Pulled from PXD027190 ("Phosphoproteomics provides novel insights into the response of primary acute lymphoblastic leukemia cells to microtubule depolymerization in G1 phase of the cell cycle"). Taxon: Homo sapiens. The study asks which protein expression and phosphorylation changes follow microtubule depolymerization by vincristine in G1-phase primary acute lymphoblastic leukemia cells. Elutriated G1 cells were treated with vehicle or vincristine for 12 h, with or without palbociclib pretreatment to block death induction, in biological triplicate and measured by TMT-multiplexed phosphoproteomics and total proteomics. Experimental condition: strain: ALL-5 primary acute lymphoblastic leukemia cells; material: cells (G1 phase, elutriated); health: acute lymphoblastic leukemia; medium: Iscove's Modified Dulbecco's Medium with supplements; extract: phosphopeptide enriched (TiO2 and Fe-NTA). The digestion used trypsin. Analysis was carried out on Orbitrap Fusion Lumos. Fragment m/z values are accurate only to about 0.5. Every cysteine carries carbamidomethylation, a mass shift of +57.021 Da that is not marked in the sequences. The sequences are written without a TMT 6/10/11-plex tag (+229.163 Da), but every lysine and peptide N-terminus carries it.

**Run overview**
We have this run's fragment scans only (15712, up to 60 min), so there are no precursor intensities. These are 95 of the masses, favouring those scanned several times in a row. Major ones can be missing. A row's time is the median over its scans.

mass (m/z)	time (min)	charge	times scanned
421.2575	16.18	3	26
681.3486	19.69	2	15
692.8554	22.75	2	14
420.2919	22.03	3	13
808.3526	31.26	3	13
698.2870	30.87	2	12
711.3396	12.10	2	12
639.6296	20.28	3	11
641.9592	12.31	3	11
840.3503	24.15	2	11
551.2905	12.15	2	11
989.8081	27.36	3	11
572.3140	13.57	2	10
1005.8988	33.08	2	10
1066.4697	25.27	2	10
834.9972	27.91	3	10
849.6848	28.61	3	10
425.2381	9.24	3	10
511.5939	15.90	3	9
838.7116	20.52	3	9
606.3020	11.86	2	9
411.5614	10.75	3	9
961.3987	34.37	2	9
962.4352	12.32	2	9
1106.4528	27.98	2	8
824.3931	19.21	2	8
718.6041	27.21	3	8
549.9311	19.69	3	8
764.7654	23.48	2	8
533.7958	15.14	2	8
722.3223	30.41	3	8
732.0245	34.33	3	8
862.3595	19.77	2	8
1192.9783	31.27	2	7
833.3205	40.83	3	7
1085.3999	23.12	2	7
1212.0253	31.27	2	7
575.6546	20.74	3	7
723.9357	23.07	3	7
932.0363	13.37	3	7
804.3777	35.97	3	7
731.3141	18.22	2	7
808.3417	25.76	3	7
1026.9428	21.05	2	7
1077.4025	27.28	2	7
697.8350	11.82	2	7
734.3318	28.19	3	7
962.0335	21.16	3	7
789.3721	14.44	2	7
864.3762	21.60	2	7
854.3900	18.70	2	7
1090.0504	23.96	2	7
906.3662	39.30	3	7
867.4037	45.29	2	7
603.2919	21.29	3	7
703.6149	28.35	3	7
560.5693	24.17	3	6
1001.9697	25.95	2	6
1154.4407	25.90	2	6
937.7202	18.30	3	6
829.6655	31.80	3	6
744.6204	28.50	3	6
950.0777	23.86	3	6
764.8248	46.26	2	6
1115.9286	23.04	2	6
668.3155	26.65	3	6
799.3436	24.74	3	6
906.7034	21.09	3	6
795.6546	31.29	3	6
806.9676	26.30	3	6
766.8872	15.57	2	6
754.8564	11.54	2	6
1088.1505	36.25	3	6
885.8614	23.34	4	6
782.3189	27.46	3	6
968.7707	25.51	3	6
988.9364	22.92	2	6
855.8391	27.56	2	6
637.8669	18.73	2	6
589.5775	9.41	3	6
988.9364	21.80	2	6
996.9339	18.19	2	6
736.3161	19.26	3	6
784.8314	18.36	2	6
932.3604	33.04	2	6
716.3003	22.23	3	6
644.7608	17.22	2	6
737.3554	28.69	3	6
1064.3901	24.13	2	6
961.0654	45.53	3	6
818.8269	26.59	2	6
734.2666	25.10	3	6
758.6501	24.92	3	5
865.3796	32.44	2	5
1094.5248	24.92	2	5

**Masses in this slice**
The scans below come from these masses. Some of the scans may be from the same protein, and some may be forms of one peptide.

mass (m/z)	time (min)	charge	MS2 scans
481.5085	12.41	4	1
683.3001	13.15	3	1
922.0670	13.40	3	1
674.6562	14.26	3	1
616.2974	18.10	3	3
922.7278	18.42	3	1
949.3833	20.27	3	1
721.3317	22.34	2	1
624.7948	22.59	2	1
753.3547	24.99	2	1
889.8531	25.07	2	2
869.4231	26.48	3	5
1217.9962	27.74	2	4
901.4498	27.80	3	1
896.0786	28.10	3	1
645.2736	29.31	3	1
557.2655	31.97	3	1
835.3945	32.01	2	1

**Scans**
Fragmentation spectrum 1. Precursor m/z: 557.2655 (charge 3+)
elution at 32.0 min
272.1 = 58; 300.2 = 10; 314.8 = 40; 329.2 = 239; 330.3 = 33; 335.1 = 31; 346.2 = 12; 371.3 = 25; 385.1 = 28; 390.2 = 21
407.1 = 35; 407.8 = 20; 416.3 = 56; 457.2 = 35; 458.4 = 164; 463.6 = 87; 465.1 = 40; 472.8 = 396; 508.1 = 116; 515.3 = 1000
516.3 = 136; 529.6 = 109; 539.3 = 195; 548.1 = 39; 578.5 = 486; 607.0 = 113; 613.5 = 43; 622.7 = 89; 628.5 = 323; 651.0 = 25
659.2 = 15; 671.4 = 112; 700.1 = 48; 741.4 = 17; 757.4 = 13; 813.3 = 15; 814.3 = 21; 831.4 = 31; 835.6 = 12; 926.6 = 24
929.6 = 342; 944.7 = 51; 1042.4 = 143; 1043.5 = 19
Suggested sequence: CSS(ph)LGDLLGEGPR - 0.55; alternatively CS(ph)SLGDLLGEGPR - 0.45
Explained peaks (best match): y(5) at 515.3, b(8)++ at 578.5, b(7)-H3PO4++ at 472.8, b(6) at 929.6, y(6) at 628.5, y(3) at 329.2, y(4) at 458.4, b(7) at 1042.4, y(5) iso1 at 516.3, b(9)++ at 607.0, b(10)++ at 671.4, b(8)-H3PO4++ at 529.6, b(10)-H3PO4++ at 622.7, y(2) at 272.1, b(6)-H3PO4++ at 416.3, b(7)-H3PO4 at 944.7, b(6)++ at 465.1, y(6)++ at 314.8, y(9)++ at 457.2, b(6)-H3PO4 at 831.4, b(11)-H3PO4++ at 651.0, y(7)++ at 371.3, b(1) at 390.2, b(5) at 814.3, b(7) iso1 at 1043.5, y(7) at 741.4, b(4) at 757.4

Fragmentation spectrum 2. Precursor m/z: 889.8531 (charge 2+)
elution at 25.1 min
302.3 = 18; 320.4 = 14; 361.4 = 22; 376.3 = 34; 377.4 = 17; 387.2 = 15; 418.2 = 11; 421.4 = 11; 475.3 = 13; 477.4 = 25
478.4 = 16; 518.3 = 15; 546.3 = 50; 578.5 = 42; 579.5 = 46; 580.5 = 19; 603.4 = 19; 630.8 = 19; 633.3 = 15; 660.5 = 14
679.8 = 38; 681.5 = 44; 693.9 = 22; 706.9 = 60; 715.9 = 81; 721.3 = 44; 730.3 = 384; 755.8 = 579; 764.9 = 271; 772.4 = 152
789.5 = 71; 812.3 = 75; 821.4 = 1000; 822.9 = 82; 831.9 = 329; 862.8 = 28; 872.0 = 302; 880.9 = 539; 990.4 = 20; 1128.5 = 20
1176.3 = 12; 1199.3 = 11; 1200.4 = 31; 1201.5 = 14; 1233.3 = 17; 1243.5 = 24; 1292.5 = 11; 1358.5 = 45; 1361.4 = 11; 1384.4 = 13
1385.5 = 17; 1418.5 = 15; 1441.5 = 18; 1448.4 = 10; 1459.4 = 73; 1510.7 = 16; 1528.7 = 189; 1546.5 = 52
Suggested sequence: MGGAGGEGS(ph)DDDTSLT - 0.99
Explained peaks: precursor-H2O++ at 880.9, b(14)-H2O at 1528.7, b(7)-NH3 at 772.4, b(13) at 1459.4, b(7) at 789.5, b(14) at 1546.5, b(4) at 546.3, b(12) at 1358.5, b(11) at 1243.5, b(1) at 361.4, b(10) at 1128.5

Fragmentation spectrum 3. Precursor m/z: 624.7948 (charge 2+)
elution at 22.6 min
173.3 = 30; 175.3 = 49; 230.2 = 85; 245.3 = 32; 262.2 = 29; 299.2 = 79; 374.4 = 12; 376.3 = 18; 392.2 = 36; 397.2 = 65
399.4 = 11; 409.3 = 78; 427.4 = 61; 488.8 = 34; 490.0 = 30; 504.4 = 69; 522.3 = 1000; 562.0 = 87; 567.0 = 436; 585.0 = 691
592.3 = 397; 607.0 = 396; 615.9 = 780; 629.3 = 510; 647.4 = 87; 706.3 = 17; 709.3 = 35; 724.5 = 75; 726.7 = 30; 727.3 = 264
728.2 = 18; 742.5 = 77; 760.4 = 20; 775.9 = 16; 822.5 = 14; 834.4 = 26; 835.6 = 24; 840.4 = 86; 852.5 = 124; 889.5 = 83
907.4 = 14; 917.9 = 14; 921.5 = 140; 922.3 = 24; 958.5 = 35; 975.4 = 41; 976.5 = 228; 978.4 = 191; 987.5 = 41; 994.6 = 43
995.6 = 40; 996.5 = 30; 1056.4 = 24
Suggested sequence: S(ph)QSDIFSR - 0.99
Explained peaks: y(4) at 522.3, precursor-H2O++ at 615.9, b(4)-H3PO4 at 629.3, b(4) at 727.3, b(7)-H3PO4 at 976.5, y(7) at 852.5, b(5) at 840.4, b(6)-H3PO4 at 889.5, y(3) at 409.3, b(5)-H3PO4 at 742.5, y(6) at 724.5, y(4)-H2O at 504.4, b(1) at 397.2, b(2)-H3PO4 at 427.4, y(1) at 175.3, b(6) at 987.5, y(3)-NH3 at 392.2, b(4)-H2O at 709.3, y(2) at 262.2, y(7)-H2O at 834.4, b(7)-H2O at 1056.4, b(4) iso1 at 728.2

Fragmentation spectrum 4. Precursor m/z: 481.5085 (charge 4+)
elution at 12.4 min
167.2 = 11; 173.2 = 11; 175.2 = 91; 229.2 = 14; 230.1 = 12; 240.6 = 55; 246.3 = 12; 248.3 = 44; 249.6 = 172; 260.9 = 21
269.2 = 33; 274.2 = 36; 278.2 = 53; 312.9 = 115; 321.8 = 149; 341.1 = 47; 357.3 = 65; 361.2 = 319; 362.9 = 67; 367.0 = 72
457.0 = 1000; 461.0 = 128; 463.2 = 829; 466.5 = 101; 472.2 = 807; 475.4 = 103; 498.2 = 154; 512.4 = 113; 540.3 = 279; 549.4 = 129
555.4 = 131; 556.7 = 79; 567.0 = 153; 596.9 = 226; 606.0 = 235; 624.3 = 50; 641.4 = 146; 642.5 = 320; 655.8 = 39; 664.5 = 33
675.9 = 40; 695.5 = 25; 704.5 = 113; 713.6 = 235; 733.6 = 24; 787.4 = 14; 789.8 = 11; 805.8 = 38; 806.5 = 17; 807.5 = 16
Suggested sequence: RRLS(ph)STSLASGHSVR - 0.60; alternatively RRLSS(ph)TSLASGHSVR - 0.15; alternatively RRLSSTS(ph)LASGHSVR - 0.15; alternatively RRLSST(ph)SLASGHSVR - 0.05
Explained peaks (best match): y(6) at 642.5, y(3) at 361.2, b(7)-H2O++ at 540.3, b(11)++ or y(7) at 713.6, b(8)++ at 606.0, b(8)-H2O++ at 596.9, y(4) at 498.2, y(6)++ at 321.8, b(9)++ at 641.4, y(5) at 555.4, b(7)++ at 549.4, b(11)-H2O++ at 704.5, y(1) at 175.2, b(4)-H3PO4++ at 362.9, y(7)++ at 357.3, y(5)++ at 278.2, y(6)-H2O at 624.3, b(10)-H2O++ at 675.9, y(2) at 274.2, b(11)-H3PO4++ at 664.5, y(7)-H2O at 695.5

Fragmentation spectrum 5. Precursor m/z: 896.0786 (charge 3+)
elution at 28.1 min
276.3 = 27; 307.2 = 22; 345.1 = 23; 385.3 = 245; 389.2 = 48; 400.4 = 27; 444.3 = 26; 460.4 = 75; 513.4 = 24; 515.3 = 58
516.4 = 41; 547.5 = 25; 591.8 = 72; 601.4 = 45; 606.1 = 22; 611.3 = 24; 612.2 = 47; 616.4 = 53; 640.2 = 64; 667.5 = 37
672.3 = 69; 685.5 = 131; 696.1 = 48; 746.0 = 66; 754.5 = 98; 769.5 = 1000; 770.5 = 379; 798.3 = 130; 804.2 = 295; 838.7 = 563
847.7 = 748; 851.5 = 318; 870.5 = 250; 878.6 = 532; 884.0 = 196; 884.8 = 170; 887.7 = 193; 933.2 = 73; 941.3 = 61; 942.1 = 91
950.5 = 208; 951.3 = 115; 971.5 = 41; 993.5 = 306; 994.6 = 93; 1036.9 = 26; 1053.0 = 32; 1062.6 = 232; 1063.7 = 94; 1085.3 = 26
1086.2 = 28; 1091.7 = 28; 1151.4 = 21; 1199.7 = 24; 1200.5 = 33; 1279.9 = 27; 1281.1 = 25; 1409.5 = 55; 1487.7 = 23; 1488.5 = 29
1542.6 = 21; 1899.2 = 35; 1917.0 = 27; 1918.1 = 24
Suggested sequence: DVATS(ph)PIS(ph)PTENNTTPPDALTR - 0.75; alternatively DVATS(ph)PISPT(ph)ENNTTPPDALTR - 0.15
Explained peaks (best match): y(7) at 769.5, y(15)++ at 847.7, y(15)-H2O++ at 838.7, y(7) iso1 at 770.5, b(7) at 993.5, y(8) at 870.5, y(7)++ at 385.3, b(8)-H3PO4 at 1062.6, b(15)-H2O++ at 950.5, b(5)-H3PO4 at 685.5, y(15)-H3PO4++ at 798.3, b(8)-H3PO4 iso1 at 1063.7, b(7) iso1 at 994.6, y(4) at 460.4, y(6) at 672.3, b(3) at 515.3, b(4) at 616.4, y(3) at 389.2, y(9) at 971.5, y(2) at 276.3, b(16)-H3PO4 at 1917.0, b(2) at 444.3, y(11) at 1199.7, b(16)-H3PO4 iso1 at 1918.1, b(1) at 345.1, b(11) at 1487.7

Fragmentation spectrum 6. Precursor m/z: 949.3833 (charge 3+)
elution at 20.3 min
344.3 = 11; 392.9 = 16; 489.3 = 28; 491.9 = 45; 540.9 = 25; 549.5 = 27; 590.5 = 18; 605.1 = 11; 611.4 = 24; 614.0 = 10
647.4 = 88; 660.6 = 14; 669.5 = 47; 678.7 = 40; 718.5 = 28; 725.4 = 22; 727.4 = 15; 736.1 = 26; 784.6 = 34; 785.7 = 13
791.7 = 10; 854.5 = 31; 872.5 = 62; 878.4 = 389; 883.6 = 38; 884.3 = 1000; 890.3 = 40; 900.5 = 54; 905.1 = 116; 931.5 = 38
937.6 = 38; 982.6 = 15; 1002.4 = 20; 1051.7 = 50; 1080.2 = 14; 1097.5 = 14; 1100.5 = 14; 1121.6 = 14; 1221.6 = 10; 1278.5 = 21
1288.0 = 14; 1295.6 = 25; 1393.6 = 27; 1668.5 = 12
Suggested sequence: NGPLNES(ph)QEDEEDS(ph)EHGTSLNR - 0.98
Explained peaks: b(13)++ at 884.3, y(15)-NH3++ at 905.1, y(6) at 647.4, y(9)-H3PO4++ at 491.9, y(7) at 784.6, b(6) at 854.5, y(12)-H2O++ at 718.5, y(4) at 489.3, b(10) at 1393.6, y(10)-H3PO4++ at 549.5, y(13)-H3PO4++ at 736.1, b(10)-H3PO4 at 1295.6, y(9)++ at 540.9, b(4) at 611.4, b(5) at 725.4, b(9) at 1278.5, y(9)-H3PO4 at 982.6, y(10)-H3PO4 at 1097.5, y(7) iso1 at 785.7, b(1) at 344.3

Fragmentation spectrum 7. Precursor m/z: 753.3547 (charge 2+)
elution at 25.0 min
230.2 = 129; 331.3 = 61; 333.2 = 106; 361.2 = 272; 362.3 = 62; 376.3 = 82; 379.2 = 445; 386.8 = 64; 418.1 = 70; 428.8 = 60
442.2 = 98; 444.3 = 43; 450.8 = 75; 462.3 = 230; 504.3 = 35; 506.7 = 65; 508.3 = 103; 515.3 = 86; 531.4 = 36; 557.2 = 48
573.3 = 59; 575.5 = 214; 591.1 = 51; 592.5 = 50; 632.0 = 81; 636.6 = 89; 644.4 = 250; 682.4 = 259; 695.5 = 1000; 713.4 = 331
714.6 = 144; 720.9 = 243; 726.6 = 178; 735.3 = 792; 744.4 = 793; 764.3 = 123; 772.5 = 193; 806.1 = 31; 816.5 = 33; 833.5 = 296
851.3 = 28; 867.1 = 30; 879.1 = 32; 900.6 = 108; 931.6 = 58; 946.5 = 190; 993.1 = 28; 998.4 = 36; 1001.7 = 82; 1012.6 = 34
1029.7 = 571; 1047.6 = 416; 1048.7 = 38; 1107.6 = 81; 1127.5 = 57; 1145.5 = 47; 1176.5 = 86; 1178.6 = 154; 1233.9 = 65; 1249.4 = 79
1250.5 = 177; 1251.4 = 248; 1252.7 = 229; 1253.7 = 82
Suggested sequence: MTIS(ph)QQEFGR - 0.99
Explained peaks: precursor-H2O++ at 744.4, b(7)-H3PO4 at 1029.7, y(3) at 379.2, y(9)-H3PO4 at 1047.6, y(7)-H3PO4 at 833.5, b(1) at 361.2, b(4)-H3PO4 at 644.4, b(2) at 462.3, b(3) at 575.5, b(5)-H3PO4 at 772.5, y(8)-H3PO4 at 946.5, y(6) at 764.3, b(6)-H3PO4 at 900.6, a(1) at 333.2, y(4) at 508.3, b(8)-H3PO4 at 1176.5, y(9)++ at 573.3, b(7) at 1127.5, b(3)-H2O at 557.2, y(9) at 1145.5, b(2)-H2O at 444.3, y(9)-H3PO4 iso1 at 1048.7, b(6) at 998.4

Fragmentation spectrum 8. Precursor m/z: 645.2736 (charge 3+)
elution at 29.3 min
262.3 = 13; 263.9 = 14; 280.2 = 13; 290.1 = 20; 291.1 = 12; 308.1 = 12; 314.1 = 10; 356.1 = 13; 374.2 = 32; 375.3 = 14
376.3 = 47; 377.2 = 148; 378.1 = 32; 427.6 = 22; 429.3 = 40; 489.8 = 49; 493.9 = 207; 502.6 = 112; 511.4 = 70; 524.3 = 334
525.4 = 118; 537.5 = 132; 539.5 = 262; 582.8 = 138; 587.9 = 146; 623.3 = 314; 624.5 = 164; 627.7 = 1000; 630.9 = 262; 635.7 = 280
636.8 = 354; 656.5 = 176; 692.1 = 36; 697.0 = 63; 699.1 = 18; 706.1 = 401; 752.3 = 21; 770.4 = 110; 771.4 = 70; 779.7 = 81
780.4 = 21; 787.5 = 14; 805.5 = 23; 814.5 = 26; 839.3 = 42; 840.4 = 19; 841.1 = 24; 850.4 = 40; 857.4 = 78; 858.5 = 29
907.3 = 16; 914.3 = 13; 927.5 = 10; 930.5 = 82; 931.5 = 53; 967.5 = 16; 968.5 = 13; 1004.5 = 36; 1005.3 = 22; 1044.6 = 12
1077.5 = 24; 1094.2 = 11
Suggested sequence: YAS(ph)PEM(ox)CFVFSDR - 0.60; alternatively Y(ph)ASPEM(ox)CFVFSDR - 0.35
Explained peaks (best match): b(9)++ at 706.1, y(4) at 524.3, y(5) at 623.3, y(8)++ at 539.5, b(6)-H2O++ at 493.9, b(8)++ at 656.5, y(5) iso1 at 624.5, y(3) at 377.2, b(7)++ at 582.8, y(4) iso1 at 525.4, b(6)++ at 502.6, y(6) at 770.4, y(7) at 930.5, b(10)++ at 779.7, b(5) at 857.4, y(7) iso1 at 931.5, b(5)-H2O at 839.3, b(6) at 1004.5, y(3) iso1 at 378.1, b(5) iso1 at 858.5, y(8) at 1077.5, y(2) at 290.1, b(5)-H2O iso1 at 840.4

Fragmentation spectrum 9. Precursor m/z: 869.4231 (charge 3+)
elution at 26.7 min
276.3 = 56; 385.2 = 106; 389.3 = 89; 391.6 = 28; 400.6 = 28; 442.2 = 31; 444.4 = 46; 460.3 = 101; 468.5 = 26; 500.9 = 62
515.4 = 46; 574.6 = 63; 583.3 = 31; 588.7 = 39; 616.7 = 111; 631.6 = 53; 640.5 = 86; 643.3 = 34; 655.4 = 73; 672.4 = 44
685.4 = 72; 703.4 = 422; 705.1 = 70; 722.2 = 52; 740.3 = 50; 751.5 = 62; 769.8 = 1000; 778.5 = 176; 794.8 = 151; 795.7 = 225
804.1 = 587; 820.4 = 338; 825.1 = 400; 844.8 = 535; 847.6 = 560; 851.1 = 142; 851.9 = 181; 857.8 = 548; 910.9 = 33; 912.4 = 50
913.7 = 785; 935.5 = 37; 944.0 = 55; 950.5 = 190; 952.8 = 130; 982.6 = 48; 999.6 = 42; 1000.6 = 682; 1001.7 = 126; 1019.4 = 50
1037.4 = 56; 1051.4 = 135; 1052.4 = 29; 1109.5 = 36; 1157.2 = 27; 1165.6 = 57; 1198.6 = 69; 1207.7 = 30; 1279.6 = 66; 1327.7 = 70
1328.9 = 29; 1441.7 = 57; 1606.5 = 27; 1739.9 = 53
Suggested sequence: DVATSPISPTENNTT(ph)PPDALTR - 0.95
Explained peaks: b(7) at 913.7, b(8) at 1000.6, y(14)++ at 804.1, y(15)++ at 847.6, b(5) at 703.4, y(14)-NH3++ at 795.7, y(8) at 950.5, b(13)++ at 778.5, y(14)-H2O++ at 794.8, y(9) at 1051.4, y(17)++ at 952.8, b(8) iso1 at 1001.7, y(7)++ at 385.2, y(4) at 460.3, y(3) at 389.3, y(11)++ at 640.5, b(5)-H2O at 685.4, b(11) at 1327.7, y(12)++ at 705.1, b(10) at 1198.6, y(11) at 1279.6, y(7)-H2O at 751.5, y(10) at 1165.6, b(12) at 1441.7, y(2) at 276.3, b(15)-H3PO4 at 1739.9, b(8)-H2O at 982.6, b(3) at 515.4, b(2) at 444.4, y(6) at 672.4, b(19)++ at 1109.5, y(4)-H2O at 442.2, y(10)++ at 583.3, b(21)-H2O++ at 1207.7, b(11) iso1 at 1328.9, y(9) iso1 at 1052.4, b(20)-H2O++ at 1157.2

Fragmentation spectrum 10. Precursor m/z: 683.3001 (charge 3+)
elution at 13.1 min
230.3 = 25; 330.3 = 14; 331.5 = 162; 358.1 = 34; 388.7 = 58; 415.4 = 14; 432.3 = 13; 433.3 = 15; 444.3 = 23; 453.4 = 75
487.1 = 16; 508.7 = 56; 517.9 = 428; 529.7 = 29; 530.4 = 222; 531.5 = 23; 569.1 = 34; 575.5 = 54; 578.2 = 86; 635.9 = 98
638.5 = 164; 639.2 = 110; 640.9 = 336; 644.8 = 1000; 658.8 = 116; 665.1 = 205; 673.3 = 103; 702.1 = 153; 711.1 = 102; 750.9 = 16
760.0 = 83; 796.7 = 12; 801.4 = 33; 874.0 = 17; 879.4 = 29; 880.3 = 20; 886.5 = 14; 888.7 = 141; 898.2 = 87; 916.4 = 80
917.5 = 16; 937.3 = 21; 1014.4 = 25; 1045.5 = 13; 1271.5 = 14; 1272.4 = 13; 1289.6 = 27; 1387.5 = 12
Suggested sequence: QGDDSS(ph)DEEDKER - 0.75; alternatively QGDDS(ph)SDEEDKER - 0.20
Explained peaks (best match): y(6)++ at 517.9, b(3) at 530.4, y(3)++ at 331.5, y(9)++ at 702.1, b(12)-H3PO4++ at 888.7, y(8)++ at 658.8, y(10)-H3PO4++ at 711.1, y(10)++ at 760.0, b(7)-H3PO4 at 916.4, y(5)++ at 453.4, y(4)++ at 388.7, y(6)-H2O++ at 508.7, y(7)++ at 575.5, b(1) at 358.1, b(6)-H3PO4 at 801.4, b(10)-H3PO4 at 1289.6, b(7) at 1014.4, b(3) iso1 at 531.5, b(12)++ at 937.3, b(7)-H3PO4 iso1 at 917.5, b(8)-H3PO4 at 1045.5

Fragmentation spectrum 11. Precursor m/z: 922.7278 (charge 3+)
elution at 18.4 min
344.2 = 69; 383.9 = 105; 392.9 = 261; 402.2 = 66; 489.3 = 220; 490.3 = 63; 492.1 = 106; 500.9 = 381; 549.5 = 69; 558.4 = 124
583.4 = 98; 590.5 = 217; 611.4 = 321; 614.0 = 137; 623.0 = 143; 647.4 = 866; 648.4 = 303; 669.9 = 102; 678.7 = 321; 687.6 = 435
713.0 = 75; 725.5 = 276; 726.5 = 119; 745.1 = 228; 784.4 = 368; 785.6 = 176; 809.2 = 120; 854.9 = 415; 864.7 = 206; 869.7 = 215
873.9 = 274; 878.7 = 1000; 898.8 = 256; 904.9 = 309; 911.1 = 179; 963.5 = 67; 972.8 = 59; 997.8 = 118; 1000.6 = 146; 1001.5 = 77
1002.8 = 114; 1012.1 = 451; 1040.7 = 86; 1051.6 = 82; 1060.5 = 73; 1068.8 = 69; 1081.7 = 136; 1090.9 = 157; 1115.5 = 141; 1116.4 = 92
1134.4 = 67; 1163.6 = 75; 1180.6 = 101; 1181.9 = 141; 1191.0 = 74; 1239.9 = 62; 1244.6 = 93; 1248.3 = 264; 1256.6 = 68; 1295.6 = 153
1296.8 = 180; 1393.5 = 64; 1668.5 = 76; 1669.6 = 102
Compared with scan 6, the neutral mass is about 79.97 Da lighter. Shared peaks include that scan's b(1), b(4), b(5), y(4), y(6) and y(7). Shifted by that mass, divided by the ion's charge: scan 6's y(9)++ to 500.9.
Suggested sequence: NGPLNES(ph)QEDEEDSEHGTSLNR - 0.99
Explained peaks: b(14)-H3PO4++ at 878.7, y(6) at 647.4, y(12)++ at 687.6, y(9)++ at 500.9, y(7) at 784.4, b(4) at 611.4, y(6) iso1 at 648.4, b(5) at 725.5, y(15)++ at 873.9, y(7)++ at 392.9, y(13)++ at 745.1, y(4) at 489.3, y(5) at 590.5, y(15)-H2O++ at 864.7, b(21)++ at 1296.8, y(7) iso1 at 785.6, b(10)-H3PO4 at 1295.6, y(9) at 1000.6, y(11)++ at 623.0, y(10) at 1115.5, y(11)-H2O++ at 614.0, y(10)++ at 558.4, y(14)++ at 809.2, b(5) iso1 at 726.5, b(9)-H3PO4 at 1180.6, y(11) at 1244.6, y(10) iso1 at 1116.4, b(8)-H3PO4 or b(16)-H2O++ at 1051.6, y(9) iso1 at 1001.5, b(11)-H3PO4++ at 713.0, b(20)-H3PO4++ at 1191.0, b(16)++ at 1060.5, b(1) at 344.2, y(3) at 402.2, y(4) iso1 at 490.3, y(17)-H3PO4++ at 972.8

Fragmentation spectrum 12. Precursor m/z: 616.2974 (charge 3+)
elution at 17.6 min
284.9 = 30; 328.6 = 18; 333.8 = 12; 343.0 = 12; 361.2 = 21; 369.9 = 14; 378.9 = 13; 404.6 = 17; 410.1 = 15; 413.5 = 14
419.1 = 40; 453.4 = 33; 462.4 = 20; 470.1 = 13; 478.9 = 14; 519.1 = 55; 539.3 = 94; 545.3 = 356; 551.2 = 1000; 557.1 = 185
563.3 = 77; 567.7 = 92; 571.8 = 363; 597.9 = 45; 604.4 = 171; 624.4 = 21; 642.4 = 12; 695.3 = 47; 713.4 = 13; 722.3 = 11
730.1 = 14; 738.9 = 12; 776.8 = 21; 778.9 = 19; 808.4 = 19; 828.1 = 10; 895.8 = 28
Suggested sequence: RLS(ph)STS(ph)LASGHSVR - 0.30; alternatively RLS(ph)STSLAS(ph)GHSVR - 0.25; alternatively RLSS(ph)TS(ph)LASGHSVR - 0.10; alternatively RLSS(ph)TSLAS(ph)GHSVR - 0.10
Explained peaks (best match): b(7)++ at 567.7, b(7)-H3PO4++ at 519.1, b(9)-H3PO4++ at 597.9, b(3)-H3PO4++ at 284.9, y(3) at 361.2, y(6)-H2O at 624.4

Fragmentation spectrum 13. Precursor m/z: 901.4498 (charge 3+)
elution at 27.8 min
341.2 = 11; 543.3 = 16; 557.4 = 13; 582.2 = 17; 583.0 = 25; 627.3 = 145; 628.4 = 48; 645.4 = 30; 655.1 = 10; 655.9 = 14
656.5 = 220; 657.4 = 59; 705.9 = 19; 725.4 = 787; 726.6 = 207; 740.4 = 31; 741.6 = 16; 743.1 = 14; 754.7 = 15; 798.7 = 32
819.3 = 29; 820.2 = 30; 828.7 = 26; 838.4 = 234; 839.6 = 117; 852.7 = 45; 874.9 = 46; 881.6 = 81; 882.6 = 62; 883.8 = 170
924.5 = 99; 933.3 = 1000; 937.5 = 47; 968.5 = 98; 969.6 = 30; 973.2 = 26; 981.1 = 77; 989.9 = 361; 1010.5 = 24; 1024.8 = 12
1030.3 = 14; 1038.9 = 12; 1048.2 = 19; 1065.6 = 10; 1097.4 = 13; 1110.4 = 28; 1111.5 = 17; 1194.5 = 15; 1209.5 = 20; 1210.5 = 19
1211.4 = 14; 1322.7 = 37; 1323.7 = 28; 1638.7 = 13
Suggested sequence: AQNLPQSPENTDLQVIPGS(ph)QTR - 0.65; alternatively AQNLPQSPENTDLQVIPGSQT(ph)R - 0.25
Explained peaks (best match): b(15)++ at 933.3, y(6) at 725.4, b(16)++ at 989.9, y(7) at 838.4, b(4) at 656.5, y(6) iso1 at 726.6, b(14)++ at 883.8, y(6)-H3PO4 at 627.3, b(7) at 968.5, b(6) at 881.6, b(4) iso1 at 657.4, y(8) at 937.5, y(7)-H3PO4 at 740.4, b(7) iso1 at 969.6

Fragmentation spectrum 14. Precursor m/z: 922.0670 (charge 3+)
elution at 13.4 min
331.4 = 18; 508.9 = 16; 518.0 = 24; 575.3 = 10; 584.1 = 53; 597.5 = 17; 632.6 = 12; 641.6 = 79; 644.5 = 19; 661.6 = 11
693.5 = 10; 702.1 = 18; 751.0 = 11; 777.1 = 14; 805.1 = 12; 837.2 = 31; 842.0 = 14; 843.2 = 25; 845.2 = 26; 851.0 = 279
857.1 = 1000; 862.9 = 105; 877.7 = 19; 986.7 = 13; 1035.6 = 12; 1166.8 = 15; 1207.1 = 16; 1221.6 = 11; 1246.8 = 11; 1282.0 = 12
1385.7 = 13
Suggested sequence: THELRQGDDS(ph)S(ph)DEEDKER - 0.99
Explained peaks: b(12)-H2O++ or y(11)++ at 857.1, b(9)++ at 641.6, b(8)++ at 584.1, y(12)-H3PO4++ at 837.2, y(6)++ at 518.0, y(9)-H3PO4 at 1385.7

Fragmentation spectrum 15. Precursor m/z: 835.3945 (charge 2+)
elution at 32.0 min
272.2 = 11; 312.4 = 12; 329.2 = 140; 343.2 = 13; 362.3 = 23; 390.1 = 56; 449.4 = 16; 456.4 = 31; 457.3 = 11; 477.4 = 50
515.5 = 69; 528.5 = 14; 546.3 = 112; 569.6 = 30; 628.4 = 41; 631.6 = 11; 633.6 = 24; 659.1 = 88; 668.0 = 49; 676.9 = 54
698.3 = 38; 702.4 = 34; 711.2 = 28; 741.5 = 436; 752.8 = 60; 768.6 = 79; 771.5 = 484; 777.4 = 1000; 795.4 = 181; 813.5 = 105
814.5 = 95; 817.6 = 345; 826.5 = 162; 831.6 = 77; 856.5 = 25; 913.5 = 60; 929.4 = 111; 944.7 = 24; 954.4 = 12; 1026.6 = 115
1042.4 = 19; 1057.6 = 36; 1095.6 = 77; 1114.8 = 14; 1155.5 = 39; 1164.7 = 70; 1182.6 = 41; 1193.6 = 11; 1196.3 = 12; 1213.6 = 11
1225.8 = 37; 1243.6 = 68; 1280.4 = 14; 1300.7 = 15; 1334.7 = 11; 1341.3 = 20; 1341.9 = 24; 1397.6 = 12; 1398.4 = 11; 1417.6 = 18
Suggested sequence: CSS(ph)LGDLLGEGPR - 0.98
Explained peaks: y(7) at 741.5, precursor-H2O++ at 826.5, y(3) at 329.2, y(10) at 1026.6, b(3)-H3PO4 at 546.3, b(6) at 929.4, y(11)-H3PO4 at 1095.6, y(5) at 515.5, b(10)-H3PO4 at 1243.6, y(9) at 913.5, b(1) at 390.1, b(2) at 477.4, y(12)-H3PO4 at 1182.6, y(6) at 628.4, b(8) at 1155.5, b(8)-H3PO4 at 1057.6, y(8) at 856.5, b(11)-H3PO4 at 1300.7, b(12)-H3PO4 at 1397.6, b(12)-H3PO4 iso1 at 1398.4, y(2) at 272.2

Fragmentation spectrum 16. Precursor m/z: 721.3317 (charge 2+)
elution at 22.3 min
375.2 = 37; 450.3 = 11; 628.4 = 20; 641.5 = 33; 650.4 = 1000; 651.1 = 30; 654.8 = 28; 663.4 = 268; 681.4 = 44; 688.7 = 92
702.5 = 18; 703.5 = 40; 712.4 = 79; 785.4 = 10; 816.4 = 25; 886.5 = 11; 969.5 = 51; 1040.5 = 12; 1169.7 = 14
Suggested sequence: GYSFTTT(ph)AER - 0.80
Explained peaks: precursor-H2O++ at 712.4, b(7)-H3PO4 at 969.5, y(3) at 375.2, b(9)-H3PO4 at 1169.7, b(8)-H3PO4 at 1040.5, b(6) at 886.5, b(2) at 450.3, b(5) at 785.4

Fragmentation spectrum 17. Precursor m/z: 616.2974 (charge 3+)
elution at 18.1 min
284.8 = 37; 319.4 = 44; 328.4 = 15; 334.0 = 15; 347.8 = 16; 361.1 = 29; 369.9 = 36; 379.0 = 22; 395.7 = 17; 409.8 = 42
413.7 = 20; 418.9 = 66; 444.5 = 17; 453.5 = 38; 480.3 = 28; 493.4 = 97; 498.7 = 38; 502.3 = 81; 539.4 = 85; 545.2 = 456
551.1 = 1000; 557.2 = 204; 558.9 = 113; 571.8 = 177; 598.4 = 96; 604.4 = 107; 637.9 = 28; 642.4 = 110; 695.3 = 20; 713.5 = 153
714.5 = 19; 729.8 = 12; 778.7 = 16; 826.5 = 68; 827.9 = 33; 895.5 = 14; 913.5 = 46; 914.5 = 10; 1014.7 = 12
Suggested sequence: RLS(ph)S(ph)TSLASGHSVR - 0.50; alternatively RLS(ph)ST(ph)SLASGHSVR - 0.25; alternatively RLS(ph)STS(ph)LASGHSVR - 0.15; alternatively RLSS(ph)T(ph)SLASGHSVR - 0.05
Explained peaks (best match): y(7) at 713.5, b(7)-H2O++ at 558.9, y(6) at 642.4, b(6)-H2O++ at 502.3, y(8) at 826.5, b(5)-H3PO4++ at 418.9, y(9) at 913.5, b(3)-H3PO4++ at 284.8, b(13)-H2O++ at 827.9, y(3) at 361.1, y(4)-H2O at 480.3, b(9)-H2O++ at 637.9, y(8)++ at 413.7, y(7) iso1 at 714.5, y(10) at 1014.7, y(9) iso1 at 914.5

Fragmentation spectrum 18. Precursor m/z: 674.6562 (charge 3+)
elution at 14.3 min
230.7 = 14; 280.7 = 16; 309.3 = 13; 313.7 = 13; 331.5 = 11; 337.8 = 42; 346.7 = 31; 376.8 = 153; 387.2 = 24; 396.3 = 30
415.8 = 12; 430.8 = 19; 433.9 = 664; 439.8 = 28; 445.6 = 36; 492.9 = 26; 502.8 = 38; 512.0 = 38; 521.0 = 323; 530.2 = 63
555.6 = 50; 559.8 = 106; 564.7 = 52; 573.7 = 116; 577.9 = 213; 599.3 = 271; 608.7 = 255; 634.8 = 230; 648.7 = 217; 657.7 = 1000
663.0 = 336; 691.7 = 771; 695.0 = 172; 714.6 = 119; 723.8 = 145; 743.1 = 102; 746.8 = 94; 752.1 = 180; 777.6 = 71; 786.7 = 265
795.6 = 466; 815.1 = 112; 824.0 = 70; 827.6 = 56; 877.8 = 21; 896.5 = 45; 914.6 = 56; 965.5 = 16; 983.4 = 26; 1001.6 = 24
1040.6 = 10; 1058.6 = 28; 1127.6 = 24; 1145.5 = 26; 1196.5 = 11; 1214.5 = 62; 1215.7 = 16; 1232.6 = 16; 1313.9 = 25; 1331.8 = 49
Suggested sequence: TNS(ph)TGGSSGSSVGGGSGK - 0.75; alternatively TNST(ph)GGSSGSSVGGGSGK - 0.20
Explained peaks (best match): b(12)-H2O++ at 657.7, y(6) at 691.7, b(16)++ at 795.6, b(9)-H2O++ at 521.0, b(16)-H2O++ or b(16)-NH3++ at 786.7, b(15)++ at 752.1, b(13)++ at 695.0, b(14)++ at 723.8, b(14)-H2O++ at 714.6, b(10)++ at 573.7, b(17)-H2O++ at 815.1, b(15)-H2O++ at 743.1, b(16)-H3PO4++ at 746.8, b(17)++ at 824.0, b(11)-H2O at 1214.5, b(6) at 827.6, b(7) at 914.6, b(12) at 1331.8, b(7)-H2O at 896.5, b(9) at 1058.6, b(8)-H2O at 983.4, b(10) at 1145.5, b(8) at 1001.6, b(10)-H2O at 1127.6, b(11) at 1232.6, b(11)-H2O iso1 at 1215.7

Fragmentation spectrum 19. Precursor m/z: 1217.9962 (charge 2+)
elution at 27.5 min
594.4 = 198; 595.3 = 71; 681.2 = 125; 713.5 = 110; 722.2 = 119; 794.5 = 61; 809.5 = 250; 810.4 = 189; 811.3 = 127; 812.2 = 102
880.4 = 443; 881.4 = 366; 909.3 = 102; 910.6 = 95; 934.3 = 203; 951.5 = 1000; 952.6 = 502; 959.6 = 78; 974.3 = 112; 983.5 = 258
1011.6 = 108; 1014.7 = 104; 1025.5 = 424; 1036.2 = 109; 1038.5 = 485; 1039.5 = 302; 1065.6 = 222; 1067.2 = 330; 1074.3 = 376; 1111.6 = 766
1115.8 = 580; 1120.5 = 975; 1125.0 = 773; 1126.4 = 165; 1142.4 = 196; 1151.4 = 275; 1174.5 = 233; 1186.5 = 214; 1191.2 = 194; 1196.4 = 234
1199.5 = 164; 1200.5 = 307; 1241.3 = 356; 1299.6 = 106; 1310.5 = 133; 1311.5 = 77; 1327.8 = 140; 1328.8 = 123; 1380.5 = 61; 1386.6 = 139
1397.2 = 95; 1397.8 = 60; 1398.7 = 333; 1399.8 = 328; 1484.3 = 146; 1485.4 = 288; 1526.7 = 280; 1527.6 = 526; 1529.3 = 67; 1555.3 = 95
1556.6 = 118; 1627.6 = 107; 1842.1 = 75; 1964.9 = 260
Suggested sequence: not identified

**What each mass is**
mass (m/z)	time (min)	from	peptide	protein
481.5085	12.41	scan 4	RRLS(ph)STSLASGHSVR (site uncertain)	PRKD2
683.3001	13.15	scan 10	QGDDSS(ph)DEEDKER (site uncertain)	STX4
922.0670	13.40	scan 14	THELRQGDDS(ph)S(ph)DEEDKER	STX4
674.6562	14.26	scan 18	TNS(ph)TGGSSGSSVGGGSGK (site uncertain)	ERC1
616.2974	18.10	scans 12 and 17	RLS(ph)S(ph)TSLASGHSVR (site uncertain)	PRKD2
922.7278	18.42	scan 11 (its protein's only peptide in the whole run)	NGPLNES(ph)QEDEEDSEHGTSLNR	TAOK3 (rests on one peptide)
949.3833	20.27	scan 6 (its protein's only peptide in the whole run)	NGPLNES(ph)QEDEEDS(ph)EHGTSLNR	TAOK3 (rests on one peptide)
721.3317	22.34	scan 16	GYSFTTT(ph)AER (uncertain)	ACTG1 (or a close relative), if the peptide is right
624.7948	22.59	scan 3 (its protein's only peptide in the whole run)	S(ph)QSDIFSR	TESK2 (rests on one peptide)
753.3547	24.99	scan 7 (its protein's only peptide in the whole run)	MTIS(ph)QQEFGR	PSMD4 (rests on one peptide)
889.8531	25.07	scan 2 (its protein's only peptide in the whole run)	MGGAGGEGS(ph)DDDTSLT	STARD10 (rests on one peptide)
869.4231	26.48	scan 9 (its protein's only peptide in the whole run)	DVATSPISPTENNTT(ph)PPDALTR	PAK1 (rests on one peptide)
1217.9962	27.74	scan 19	no label	-
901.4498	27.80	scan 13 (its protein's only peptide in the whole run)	AQNLPQSPENTDLQVIPGS(ph)QTR (site uncertain)	CNNM3 (rests on one peptide)
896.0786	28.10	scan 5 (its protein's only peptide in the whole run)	DVATS(ph)PIS(ph)PTENNTTPPDALTR (site uncertain)	PAK1 (rests on one peptide)
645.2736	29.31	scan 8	YAS(ph)PEM(ox)CFVFSDR (site uncertain)	ADSL
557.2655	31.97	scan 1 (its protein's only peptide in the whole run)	CSS(ph)LGDLLGEGPR (site uncertain)	PLEKHO2 (rests on one peptide)
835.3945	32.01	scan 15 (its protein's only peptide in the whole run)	CSS(ph)LGDLLGEGPR	PLEKHO2 (rests on one peptide)

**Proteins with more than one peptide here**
- Scans 4 and 17: 2 peptides of Serine/threonine-protein kinase D2 (PRKD2, Q9BZL6). These scans cover residues 194-208 of its 878 residues. Scan 12 may belong here too.
- Scans 10 and 14: 2 peptides of Syntaxin-4 (STX4, Q12846). These scans cover residues 5-22 of its 297 residues.